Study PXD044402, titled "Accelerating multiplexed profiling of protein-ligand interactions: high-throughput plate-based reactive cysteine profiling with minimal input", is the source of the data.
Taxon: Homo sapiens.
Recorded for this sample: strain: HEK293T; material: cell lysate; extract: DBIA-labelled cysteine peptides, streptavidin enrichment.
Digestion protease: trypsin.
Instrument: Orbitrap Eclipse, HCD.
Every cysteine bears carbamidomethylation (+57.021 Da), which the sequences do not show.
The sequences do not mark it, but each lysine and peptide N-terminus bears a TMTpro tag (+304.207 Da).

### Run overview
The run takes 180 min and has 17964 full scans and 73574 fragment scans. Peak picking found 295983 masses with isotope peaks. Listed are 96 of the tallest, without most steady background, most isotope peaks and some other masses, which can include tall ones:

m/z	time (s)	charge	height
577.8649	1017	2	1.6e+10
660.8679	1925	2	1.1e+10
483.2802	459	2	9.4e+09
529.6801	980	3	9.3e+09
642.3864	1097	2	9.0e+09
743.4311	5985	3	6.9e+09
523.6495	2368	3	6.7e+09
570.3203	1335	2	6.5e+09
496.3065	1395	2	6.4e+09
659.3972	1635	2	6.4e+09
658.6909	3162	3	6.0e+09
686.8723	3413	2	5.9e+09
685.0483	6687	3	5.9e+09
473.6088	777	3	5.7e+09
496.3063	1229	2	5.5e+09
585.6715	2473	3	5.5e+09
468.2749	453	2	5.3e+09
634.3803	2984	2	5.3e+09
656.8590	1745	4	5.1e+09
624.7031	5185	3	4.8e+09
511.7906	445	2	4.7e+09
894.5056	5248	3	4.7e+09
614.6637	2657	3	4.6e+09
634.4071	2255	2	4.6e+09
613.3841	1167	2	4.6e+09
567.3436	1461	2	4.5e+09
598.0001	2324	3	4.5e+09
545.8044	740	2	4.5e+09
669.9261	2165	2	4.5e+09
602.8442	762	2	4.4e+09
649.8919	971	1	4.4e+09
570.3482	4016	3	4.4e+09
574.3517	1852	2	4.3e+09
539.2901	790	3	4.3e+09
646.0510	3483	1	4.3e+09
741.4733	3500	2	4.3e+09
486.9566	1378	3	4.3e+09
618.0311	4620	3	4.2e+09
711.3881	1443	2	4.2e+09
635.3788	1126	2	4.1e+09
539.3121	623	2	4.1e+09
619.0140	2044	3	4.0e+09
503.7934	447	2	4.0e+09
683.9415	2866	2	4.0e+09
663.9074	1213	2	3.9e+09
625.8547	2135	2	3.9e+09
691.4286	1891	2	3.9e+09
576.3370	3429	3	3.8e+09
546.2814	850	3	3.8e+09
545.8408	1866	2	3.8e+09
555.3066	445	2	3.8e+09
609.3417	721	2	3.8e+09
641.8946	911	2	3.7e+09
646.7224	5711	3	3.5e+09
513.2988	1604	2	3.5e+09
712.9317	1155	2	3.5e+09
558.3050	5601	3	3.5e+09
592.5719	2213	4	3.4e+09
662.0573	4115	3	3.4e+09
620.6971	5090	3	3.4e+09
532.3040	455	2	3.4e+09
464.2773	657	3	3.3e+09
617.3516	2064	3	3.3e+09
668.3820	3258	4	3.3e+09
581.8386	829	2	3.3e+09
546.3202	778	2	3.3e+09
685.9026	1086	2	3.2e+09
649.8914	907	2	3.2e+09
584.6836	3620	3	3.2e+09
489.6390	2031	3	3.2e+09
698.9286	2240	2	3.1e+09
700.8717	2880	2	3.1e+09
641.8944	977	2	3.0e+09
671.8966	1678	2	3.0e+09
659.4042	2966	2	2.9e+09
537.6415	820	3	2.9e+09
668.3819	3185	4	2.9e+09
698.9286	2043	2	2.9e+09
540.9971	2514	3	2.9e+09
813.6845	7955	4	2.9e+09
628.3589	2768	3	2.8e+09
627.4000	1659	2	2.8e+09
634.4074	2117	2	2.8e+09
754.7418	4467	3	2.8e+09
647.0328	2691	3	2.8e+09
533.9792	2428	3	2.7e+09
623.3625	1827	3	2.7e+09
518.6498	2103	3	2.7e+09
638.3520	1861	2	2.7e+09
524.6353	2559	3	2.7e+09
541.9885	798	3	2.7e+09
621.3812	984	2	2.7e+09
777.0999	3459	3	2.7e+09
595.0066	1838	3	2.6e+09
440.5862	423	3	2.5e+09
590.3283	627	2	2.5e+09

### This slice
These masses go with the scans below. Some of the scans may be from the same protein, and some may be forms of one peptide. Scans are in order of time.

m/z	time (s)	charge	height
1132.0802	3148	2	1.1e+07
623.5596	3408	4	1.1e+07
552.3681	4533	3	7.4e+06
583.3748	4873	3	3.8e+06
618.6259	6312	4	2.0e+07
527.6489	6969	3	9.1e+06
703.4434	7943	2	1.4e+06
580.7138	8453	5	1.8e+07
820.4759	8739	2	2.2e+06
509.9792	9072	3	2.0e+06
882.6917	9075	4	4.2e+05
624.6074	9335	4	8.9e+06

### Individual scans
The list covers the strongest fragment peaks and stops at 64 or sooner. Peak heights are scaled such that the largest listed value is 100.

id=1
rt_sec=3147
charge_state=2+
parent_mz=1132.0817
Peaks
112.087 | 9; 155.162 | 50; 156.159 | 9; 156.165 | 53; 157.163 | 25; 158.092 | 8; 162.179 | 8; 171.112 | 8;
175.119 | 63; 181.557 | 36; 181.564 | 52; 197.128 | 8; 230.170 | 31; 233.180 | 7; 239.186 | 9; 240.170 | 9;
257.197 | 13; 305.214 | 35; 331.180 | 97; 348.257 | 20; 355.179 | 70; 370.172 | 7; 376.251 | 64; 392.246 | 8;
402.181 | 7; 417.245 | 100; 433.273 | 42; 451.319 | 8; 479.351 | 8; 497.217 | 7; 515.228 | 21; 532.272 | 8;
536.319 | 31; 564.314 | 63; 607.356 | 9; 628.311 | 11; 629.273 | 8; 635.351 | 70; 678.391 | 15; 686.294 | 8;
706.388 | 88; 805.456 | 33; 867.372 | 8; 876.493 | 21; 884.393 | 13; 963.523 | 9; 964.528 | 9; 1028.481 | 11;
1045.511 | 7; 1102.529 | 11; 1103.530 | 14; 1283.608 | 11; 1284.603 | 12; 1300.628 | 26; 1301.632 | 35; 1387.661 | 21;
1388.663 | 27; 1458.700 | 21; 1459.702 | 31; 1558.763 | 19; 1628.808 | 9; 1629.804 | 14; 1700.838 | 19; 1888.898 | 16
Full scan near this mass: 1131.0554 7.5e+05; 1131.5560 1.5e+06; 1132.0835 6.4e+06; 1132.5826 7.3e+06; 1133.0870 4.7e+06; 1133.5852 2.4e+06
Rank 1: no confident match

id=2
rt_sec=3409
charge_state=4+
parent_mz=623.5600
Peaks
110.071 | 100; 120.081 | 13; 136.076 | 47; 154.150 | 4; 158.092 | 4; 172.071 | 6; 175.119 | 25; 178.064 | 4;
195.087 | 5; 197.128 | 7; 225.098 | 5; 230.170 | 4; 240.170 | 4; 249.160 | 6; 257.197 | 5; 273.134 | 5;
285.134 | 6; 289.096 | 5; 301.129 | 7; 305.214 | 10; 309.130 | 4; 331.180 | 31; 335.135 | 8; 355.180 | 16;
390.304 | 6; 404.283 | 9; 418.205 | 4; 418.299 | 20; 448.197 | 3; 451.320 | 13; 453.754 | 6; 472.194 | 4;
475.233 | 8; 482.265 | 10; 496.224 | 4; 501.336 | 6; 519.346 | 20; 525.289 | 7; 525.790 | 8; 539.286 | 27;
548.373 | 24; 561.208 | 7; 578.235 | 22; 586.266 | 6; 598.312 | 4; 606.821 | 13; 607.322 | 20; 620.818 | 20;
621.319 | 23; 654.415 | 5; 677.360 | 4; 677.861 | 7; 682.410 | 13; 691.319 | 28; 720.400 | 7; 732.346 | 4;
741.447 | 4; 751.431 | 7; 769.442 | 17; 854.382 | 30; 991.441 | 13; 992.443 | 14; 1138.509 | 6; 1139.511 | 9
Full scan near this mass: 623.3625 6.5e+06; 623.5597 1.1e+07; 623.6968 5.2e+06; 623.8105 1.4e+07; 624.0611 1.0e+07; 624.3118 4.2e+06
Rank 1: LTYSHGNYLFHYICQDR
P(correct): 0.99
Protein: Vesicle-associated membrane protein 7 (VAMP7, P51809)
Identified fragments: 110.071 is Imm-H, 120.081 is Imm-F, 136.076 is Imm-Y, 158.092 is y1-NH3, 172.071 is GN internal, 175.119 is y1, 195.087 is HG internal, 225.098 is SH internal, 273.134 is HY-CO internal, 285.134 is FH internal, 289.096 is CQ internal, 301.129 is HY internal, 305.214 is whole tag, 309.130 is HGN internal, 335.135 is GNY internal, 390.304 is a1, 418.205 is y3, 418.299 is b1, 448.197 is FHY internal, 453.754 is b5^2, 472.194 is HGNY internal, 482.265 is b6^2, 496.224 is y7^2, 501.336 is b2-H2O, 519.346 is b2, 539.286 is b7^2, 561.208 is y4-NH3, 578.235 is y4, 620.818 is b8^2, 621.319 is b8^2 M+1, 654.415 is a3, 677.360 is b9^2, 682.410 is b3, 691.319 is y5, 741.447 is a4, 751.431 is b4-H2O, 769.442 is b4, 854.382 is y6, 991.441 is y7, 992.443 is y7 M+1, 1138.509 is y8

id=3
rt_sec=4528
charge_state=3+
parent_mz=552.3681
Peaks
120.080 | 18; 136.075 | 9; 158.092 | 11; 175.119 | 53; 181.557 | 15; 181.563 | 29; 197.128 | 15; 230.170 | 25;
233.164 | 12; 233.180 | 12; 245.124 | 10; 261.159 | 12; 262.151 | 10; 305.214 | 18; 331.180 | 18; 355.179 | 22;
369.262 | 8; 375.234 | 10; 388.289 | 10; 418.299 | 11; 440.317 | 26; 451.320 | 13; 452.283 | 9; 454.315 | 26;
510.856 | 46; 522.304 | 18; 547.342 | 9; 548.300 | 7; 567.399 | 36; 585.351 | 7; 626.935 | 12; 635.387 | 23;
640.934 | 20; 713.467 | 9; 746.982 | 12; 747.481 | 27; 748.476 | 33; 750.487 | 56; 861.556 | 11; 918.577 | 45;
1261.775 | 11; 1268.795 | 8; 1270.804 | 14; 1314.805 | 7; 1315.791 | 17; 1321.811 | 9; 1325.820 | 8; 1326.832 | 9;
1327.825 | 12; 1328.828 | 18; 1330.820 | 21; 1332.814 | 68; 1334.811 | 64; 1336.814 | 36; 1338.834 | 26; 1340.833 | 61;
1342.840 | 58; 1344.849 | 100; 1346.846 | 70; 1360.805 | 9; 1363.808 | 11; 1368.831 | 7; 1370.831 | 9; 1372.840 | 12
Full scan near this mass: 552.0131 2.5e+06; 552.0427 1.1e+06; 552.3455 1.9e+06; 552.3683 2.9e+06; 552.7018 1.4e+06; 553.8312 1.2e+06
Rank 1: KGIILFISR
P(correct): 0.99
Protein: Small ribosomal subunit protein uS2m (MRPS2, Q9Y399)
Identified fragments: 120.080 is Imm-F, 158.092 is y1-NH3, 175.119 is y1, 245.124 is y2-NH3, 262.151 is y2, 305.214 is whole tag, 369.262 is b1^2, 375.234 is y3, 454.315 is b3^2, 510.856 is b4^2, 522.304 is y4, 567.399 is b5^2, 635.387 is y5, 640.934 is b6^2, 748.476 is y6, 861.556 is y7, 918.577 is y8

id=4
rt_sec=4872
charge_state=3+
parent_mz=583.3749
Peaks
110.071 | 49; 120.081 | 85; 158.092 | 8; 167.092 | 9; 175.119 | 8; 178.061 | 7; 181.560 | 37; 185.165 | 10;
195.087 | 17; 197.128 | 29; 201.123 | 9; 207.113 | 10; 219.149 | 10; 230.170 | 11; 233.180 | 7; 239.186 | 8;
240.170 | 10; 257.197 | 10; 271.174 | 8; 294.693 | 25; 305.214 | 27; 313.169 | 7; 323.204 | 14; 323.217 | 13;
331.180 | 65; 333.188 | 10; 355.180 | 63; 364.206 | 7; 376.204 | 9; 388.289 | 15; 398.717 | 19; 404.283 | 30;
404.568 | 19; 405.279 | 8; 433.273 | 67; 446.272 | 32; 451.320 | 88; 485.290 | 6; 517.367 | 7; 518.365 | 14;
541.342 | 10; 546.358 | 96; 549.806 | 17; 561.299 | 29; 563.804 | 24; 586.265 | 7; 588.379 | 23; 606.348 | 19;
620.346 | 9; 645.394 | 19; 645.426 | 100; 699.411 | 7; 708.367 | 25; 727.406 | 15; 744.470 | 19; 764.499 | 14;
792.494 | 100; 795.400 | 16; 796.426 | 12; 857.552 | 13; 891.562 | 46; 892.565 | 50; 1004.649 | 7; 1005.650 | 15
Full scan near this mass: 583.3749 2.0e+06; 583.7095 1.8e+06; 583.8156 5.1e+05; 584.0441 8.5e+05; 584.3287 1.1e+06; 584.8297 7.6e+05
Rank 1: QIVFVLVGHK
P(correct): 0.99
Protein: Ras-related protein Rab-39B (RAB39B, Q96DA2)
Identified fragments: 110.071 is Imm-H, 120.081 is Imm-F, 167.092 is GH-CO internal, 195.087 is GH internal, 294.693 is y2^2, 305.214 is whole tag, 323.204 is y3^2, 405.279 is a1, 433.273 is b1, 451.320 is y1, 518.365 is a2, 546.358 is b2, 588.379 is y2, 645.394 is y3, 645.426 is b3, 744.470 is y4, 764.499 is a4, 792.494 is b4, 857.552 is y5, 891.562 is b5, 892.565 is b5 M+1, 1004.649 is b6

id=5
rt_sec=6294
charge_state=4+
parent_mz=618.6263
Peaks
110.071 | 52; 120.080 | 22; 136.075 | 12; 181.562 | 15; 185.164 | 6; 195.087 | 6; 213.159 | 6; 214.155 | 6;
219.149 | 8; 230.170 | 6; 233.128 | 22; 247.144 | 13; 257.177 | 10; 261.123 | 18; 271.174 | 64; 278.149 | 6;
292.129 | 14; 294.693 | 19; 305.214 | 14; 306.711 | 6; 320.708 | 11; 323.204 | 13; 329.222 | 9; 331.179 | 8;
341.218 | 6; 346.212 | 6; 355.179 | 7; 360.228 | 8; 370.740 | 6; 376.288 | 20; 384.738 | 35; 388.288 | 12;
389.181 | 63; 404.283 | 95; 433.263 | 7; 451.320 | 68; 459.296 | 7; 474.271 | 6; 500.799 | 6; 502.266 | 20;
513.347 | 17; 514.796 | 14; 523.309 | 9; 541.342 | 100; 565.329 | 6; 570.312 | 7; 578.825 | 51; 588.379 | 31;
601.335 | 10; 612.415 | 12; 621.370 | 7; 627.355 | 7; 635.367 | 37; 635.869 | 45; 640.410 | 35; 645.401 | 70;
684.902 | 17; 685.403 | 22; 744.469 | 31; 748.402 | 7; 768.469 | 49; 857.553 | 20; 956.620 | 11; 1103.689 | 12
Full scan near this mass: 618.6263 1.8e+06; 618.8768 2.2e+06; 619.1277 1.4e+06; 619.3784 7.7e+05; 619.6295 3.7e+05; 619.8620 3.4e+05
Relative to scan 4, the neutral mass is about 723.37 Da heavier. Shared peaks include scan 4's y1, y2, y2^2, y3, y3^2, y4 and y5.
Rank 1: VHVQPYQIVFVLVGHK
P(correct): 0.99
Protein: Ras-related protein Rab-39B (RAB39B, Q96DA2)
Identified fragments: 110.071 is Imm-H, 120.080 is Imm-F, 136.075 is Imm-Y, 185.164 is IV-CO internal, 195.087 is GH internal, 213.159 is IV internal, 219.149 is VF-CO internal, 233.128 is PY-CO internal, 247.144 is VF internal, 261.123 is PY internal, 271.174 is b2^2, 292.129 is YQ internal, 294.693 is y2^2, 305.214 is whole tag, 320.708 is b3^2, 323.204 is y3^2, 341.218 is QIV internal, 346.212 is VFV internal, 360.228 is IVF internal, 376.288 is a1, 384.738 is b4^2, 389.181 is QPY internal, 404.283 is b1, 433.263 is b5^2, 451.320 is y1, 459.296 is IVFV internal, 502.266 is PYQI internal, 513.347 is a2, 514.796 is b6^2, 541.342 is b2, 570.312 is b7-NH3^2, 578.825 is b7^2, 588.379 is y2, 601.335 is PYQIV internal, 612.415 is a3, 635.367 is b8^2, 635.869 is b8^2 M+1, 640.410 is b3, 645.401 is y3, 684.902 is b9^2, 685.403 is b9^2 M+1, 744.469 is y4, 748.402 is PYQIVF internal, 768.469 is b4, 857.553 is y5, 956.620 is y6, 1103.689 is y7

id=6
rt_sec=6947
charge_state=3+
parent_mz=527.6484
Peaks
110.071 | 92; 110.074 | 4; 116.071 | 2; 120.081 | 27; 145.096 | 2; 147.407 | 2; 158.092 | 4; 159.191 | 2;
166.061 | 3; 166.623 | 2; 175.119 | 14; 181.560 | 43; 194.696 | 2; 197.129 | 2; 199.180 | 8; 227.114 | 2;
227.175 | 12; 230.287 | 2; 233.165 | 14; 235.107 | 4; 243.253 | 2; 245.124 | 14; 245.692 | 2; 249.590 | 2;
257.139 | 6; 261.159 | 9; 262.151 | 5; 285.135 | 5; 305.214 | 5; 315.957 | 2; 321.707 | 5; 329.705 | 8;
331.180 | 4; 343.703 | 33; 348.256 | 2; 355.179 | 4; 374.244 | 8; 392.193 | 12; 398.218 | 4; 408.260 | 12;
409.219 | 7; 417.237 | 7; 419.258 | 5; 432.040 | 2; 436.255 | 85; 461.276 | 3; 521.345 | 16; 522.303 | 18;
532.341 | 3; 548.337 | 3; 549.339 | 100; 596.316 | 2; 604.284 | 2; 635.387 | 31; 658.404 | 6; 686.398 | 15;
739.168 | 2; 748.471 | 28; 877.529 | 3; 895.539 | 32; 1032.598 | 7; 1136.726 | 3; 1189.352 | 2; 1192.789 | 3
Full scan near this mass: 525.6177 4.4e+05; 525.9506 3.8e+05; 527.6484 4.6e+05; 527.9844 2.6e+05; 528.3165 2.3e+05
Rank 1: MIHFILLFSR
P(correct): 0.99
Protein: AP-1 complex subunit sigma-3 (AP1S3, Q96PC3)
Identified fragments: 110.071 is Imm-H, 120.081 is Imm-F, 158.092 is y1-NH3, 175.119 is y1, 199.180 is IL-CO internal, 227.175 is IL internal, 233.165 is FI-CO internal, 235.107 is FS internal, 245.124 is y2-NH3, 257.139 is HF-CO internal, 261.159 is FI internal, 262.151 is y2, 285.135 is HF internal, 305.214 is whole tag, 343.703 is b3^2, 374.244 is FIL internal, 392.193 is y3-NH3, 398.218 is IHF internal, 408.260 is a1, 409.219 is y3, 417.237 is b4^2, 436.255 is b1, 461.276 is LLFS internal, 521.345 is a2, 522.303 is y4, 549.339 is b2, 635.387 is y5, 658.404 is a3, 686.398 is b3, 748.471 is y6, 877.529 is y7-H2O, 895.539 is y7, 1032.598 is y8

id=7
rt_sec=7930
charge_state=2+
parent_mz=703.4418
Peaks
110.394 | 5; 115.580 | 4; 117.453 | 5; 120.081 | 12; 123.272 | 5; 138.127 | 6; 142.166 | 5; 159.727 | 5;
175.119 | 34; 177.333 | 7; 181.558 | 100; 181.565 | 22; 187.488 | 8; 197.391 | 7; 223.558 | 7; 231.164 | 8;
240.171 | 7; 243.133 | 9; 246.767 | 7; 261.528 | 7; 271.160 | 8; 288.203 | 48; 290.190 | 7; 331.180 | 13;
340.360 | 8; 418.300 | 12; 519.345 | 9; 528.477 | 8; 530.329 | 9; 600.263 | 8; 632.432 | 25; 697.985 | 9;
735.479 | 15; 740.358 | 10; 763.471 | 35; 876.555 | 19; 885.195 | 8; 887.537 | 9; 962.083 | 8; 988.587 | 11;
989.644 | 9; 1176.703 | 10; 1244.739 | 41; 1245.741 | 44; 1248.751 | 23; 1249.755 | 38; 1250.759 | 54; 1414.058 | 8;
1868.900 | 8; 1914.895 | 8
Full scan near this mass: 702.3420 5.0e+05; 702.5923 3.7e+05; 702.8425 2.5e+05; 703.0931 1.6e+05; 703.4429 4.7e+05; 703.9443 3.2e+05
Rank 1: LTLMLLELR
P(correct): 0.99
Protein: Pericentrin (PCNT, O95613)
Identified fragments: 175.119 is y1, 288.203 is y2, 418.300 is b1, 519.345 is b2, 530.329 is y4, 632.432 is b3, 735.479 is a4, 763.471 is b4, 876.555 is b5, 887.537 is y7, 988.587 is y8, 989.644 is b6

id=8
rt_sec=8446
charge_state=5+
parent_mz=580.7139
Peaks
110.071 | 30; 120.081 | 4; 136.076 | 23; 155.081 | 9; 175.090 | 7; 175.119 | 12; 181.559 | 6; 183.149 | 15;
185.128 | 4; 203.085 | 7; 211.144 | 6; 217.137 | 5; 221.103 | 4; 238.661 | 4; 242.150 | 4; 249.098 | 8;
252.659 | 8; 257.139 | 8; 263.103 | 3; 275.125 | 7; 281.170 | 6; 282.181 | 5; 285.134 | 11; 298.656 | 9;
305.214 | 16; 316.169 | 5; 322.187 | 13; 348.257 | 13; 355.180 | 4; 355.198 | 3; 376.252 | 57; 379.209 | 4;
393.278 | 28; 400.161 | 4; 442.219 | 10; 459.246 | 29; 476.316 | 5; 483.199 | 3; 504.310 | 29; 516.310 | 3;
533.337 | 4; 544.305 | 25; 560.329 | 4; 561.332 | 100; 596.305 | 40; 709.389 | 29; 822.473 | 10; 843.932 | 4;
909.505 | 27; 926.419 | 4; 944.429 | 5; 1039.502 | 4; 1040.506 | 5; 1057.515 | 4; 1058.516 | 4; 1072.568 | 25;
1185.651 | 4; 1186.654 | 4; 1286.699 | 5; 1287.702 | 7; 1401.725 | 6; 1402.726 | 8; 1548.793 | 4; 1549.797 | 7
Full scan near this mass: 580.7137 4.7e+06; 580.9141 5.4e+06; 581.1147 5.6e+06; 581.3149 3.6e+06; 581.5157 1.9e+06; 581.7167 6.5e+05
Rank 1: AQGPLAMLQHFDTIYSILHHFR
P(correct): 0.99
Protein: Condensin complex subunit 1 (NCAPD2, Q15021)
Identified fragments: 110.071 is Imm-H, 120.081 is Imm-F, 136.076 is Imm-Y, 155.081 is GP internal, 175.090 is AM-CO internal, 175.119 is y1, 183.149 is PL-CO internal, 185.128 is LA internal, 203.085 is AM internal, 211.144 is PL internal, 242.150 is LQ internal, 257.139 is HF-CO internal, 263.103 is FD internal, 275.125 is HH internal, 282.181 is PLA internal, 285.134 is HF internal, 298.656 is y4^2, 305.214 is whole tag, 316.169 is LAM internal, 322.187 is y2, 348.257 is a1, 355.198 is y5^2, 376.252 is b1, 379.209 is LQH internal, 400.161 is HFD internal, 442.219 is y3-NH3, 459.246 is y3, 476.316 is a2, 504.310 is b2, 533.337 is a3, 544.305 is b3-NH3, 561.332 is b3, 596.305 is y4, 709.389 is y5, 822.473 is y6, 909.505 is y7, 1072.568 is y8, 1185.651 is y9, 1186.654 is y9 M+1, 1286.699 is y10, 1287.702 is y10 M+1, 1401.725 is y11, 1402.726 is y11 M+1, 1548.793 is y12, 1549.797 is y12 M+1

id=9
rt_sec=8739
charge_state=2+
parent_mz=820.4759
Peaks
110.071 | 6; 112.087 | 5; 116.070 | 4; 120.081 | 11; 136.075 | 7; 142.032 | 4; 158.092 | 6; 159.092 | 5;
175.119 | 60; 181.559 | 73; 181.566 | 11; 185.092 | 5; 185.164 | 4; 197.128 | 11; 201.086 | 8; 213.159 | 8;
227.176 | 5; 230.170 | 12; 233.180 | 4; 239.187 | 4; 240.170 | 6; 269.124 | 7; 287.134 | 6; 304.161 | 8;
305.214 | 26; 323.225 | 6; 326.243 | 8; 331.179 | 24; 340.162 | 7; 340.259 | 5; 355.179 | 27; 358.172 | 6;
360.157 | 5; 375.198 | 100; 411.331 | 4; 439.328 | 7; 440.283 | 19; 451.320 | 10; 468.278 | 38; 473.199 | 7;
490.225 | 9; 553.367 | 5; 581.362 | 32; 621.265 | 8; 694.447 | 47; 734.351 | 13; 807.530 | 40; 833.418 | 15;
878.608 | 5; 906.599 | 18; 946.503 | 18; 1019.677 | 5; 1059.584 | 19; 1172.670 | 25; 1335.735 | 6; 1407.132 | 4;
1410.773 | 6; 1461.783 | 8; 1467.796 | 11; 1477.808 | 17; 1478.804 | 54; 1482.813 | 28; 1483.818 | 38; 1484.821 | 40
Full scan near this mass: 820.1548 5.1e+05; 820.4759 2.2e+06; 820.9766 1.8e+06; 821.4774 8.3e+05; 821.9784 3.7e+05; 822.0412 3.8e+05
Rank 1: YLLLVLMDAER
P(correct): 0.99
Protein: Signal recognition particle subunit SRP68 (SRP68, Q9UHB9)
Identified fragments: 112.087 is Imm-R-NH3, 136.075 is Imm-Y, 158.092 is y1-NH3, 175.119 is y1, 185.164 is LV-CO internal, 201.086 is AE internal, 213.159 is LV internal, 227.176 is LL internal, 287.134 is y2-NH3, 304.161 is y2, 305.214 is whole tag, 326.243 is LLV internal, 340.259 is LLL internal, 358.172 is y3-NH3, 360.157 is LMD internal, 375.198 is y3, 439.328 is LLLV internal, 440.283 is a1, 468.278 is b1, 473.199 is y4-NH3, 490.225 is y4, 553.367 is a2, 581.362 is b2, 621.265 is y5, 694.447 is b3, 734.351 is y6, 807.530 is b4, 833.418 is y7, 878.608 is a5, 906.599 is b5, 946.503 is y8, 1019.677 is b6, 1059.584 is y9, 1172.670 is y10

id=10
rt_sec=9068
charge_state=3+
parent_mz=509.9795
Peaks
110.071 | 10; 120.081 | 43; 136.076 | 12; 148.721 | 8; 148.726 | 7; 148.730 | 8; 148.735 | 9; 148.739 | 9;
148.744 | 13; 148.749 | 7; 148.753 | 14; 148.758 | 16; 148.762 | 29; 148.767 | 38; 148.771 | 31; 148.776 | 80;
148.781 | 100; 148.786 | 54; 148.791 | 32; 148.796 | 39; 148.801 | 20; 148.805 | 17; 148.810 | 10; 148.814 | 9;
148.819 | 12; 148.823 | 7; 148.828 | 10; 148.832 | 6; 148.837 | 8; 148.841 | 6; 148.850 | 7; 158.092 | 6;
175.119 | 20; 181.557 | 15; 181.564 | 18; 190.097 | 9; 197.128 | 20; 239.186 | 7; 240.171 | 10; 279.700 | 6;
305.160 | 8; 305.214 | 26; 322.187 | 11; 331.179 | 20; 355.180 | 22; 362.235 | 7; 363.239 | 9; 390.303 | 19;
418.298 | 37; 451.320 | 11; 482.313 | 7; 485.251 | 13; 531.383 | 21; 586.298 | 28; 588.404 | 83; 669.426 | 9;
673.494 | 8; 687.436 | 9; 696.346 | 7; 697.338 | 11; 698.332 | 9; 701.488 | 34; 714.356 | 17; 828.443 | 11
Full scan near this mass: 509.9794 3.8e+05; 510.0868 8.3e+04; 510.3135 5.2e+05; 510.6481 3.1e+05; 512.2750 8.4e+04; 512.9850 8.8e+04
Rank 1: ILGLLQTYFR
P(correct): 0.99
Protein: EP300-interacting inhibitor of differentiation 3 (EID3, Q8N140) (or a close relative)
Identified fragments: 120.081 is Imm-F, 136.076 is Imm-Y, 158.092 is y1-NH3, 175.119 is y1, 305.160 is y2-NH3, 305.214 is whole tag, 322.187 is y2, 390.303 is a1, 418.298 is b1, 485.251 is y3, 531.383 is b2, 586.298 is y4, 588.404 is b3, 673.494 is a4, 696.346 is y5-H2O, 701.488 is b4, 714.356 is y5

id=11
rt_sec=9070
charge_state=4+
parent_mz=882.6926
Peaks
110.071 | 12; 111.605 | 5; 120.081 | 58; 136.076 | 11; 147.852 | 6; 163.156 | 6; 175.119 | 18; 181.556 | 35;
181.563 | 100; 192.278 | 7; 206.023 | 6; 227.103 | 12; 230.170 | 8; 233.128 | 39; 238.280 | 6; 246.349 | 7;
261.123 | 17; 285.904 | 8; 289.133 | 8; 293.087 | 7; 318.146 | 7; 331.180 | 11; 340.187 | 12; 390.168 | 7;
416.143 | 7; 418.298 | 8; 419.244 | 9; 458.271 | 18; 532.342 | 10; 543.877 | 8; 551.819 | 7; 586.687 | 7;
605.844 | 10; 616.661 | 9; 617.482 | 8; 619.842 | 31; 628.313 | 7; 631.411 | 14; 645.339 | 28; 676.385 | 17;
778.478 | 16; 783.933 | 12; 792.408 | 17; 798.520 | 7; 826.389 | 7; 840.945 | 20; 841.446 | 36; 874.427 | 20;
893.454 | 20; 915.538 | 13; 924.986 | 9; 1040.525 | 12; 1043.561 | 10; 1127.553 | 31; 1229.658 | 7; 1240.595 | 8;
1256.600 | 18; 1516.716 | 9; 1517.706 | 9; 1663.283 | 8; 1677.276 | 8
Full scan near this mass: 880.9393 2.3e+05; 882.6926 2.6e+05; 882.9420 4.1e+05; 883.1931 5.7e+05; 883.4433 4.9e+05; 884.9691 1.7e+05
Rank 1: LNVFHWHLVDDPSFPYESFTFPELMR
P(correct): 0.99
Protein: Beta-hexosaminidase subunit alpha (HEXA, P06865)
Identified fragments: 110.071 is Imm-H, 120.081 is Imm-F, 136.076 is Imm-Y, 175.119 is y1, 227.103 is PE internal, 233.128 is PY-CO internal, 261.123 is PY internal, 289.133 is y2-NH3, 340.187 is PEL internal, 390.168 is PYE internal, 418.298 is b1, 419.244 is y3, 458.271 is b5^2, 532.342 is b2, 619.842 is b7^2, 628.313 is y5-NH3, 631.411 is b3, 645.339 is y5, 676.385 is b8^2, 778.478 is b4, 792.408 is y6, 840.945 is b11^2, 841.446 is b11^2 M+1, 893.454 is y7, 915.538 is b5, 1040.525 is y8, 1127.553 is y9, 1256.600 is y10, 1516.716 is y12

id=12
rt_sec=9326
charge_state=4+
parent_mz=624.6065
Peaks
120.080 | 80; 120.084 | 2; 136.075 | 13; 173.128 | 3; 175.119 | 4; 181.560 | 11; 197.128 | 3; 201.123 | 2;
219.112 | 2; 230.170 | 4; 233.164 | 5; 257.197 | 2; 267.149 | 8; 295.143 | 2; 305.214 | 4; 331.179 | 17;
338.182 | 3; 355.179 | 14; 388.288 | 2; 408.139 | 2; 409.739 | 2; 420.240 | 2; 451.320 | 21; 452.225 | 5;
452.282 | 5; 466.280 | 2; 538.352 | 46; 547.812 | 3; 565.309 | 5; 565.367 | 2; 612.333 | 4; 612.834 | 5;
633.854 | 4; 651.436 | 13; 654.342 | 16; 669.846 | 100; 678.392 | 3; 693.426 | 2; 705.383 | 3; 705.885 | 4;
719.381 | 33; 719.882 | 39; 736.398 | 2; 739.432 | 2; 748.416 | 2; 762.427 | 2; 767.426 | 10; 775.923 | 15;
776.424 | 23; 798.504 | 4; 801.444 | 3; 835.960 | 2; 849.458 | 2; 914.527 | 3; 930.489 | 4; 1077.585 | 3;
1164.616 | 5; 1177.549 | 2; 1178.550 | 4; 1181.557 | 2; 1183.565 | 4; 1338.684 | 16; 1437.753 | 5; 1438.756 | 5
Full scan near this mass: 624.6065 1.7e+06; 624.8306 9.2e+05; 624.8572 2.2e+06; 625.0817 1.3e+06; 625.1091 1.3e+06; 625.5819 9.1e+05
Rank 1: DRLEIYEDVLFFLSK
P(correct): 0.99
Protein: Pre-mRNA-processing factor 40 homolog A (PRPF40A, O75400)
Identified fragments: 120.080 is Imm-F, 136.075 is Imm-Y, 173.128 is LS-CO internal, 201.123 is LS internal, 267.149 is FF-CO internal, 295.143 is FF internal, 305.214 is whole tag, 408.139 is YED internal, 409.739 is b4^2, 420.240 is b1, 451.320 is y1, 466.280 is b5^2, 538.352 is y2, 547.812 is b6^2, 612.333 is b7^2, 612.834 is b7^2 M+1, 651.436 is y3, 669.846 is b8^2, 719.381 is b9^2, 719.882 is b9^2 M+1, 775.923 is b10^2, 776.424 is b10^2 M+1, 798.504 is y4, 801.444 is b4-NH3, 849.458 is b11^2, 914.527 is b5-NH3, 1077.585 is b6-NH3, 1338.684 is b8, 1437.753 is b9, 1438.756 is b9 M+1

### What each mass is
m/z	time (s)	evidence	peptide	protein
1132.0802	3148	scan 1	not assigned	-
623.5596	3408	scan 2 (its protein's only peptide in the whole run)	LTYSHGNYLFHYICQDR	VAMP7 (rests on one peptide)
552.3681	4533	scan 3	KGIILFISR	MRPS2
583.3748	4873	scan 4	QIVFVLVGHK	RAB39B
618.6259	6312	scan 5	VHVQPYQIVFVLVGHK	RAB39B
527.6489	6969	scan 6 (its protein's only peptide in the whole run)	MIHFILLFSR	AP1S3 (rests on one peptide)
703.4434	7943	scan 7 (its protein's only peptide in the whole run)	LTLMLLELR	PCNT (rests on one peptide)
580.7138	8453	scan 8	AQGPLAMLQHFDTIYSILHHFR	NCAPD2
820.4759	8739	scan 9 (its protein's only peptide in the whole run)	YLLLVLMDAER	SRP68 (rests on one peptide)
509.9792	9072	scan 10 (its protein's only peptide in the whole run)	ILGLLQTYFR	EID3 (or a close relative) (rests on one peptide)
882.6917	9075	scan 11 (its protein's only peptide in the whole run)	LNVFHWHLVDDPSFPYESFTFPELMR	HEXA (rests on one peptide)
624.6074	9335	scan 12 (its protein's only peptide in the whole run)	DRLEIYEDVLFFLSK	PRPF40A (rests on one peptide)

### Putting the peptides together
- Scans 4 and 5: 2 peptides of Ras-related protein Rab-39B (RAB39B, Q96DA2). These scans cover residues 109-124 of its 213 residues.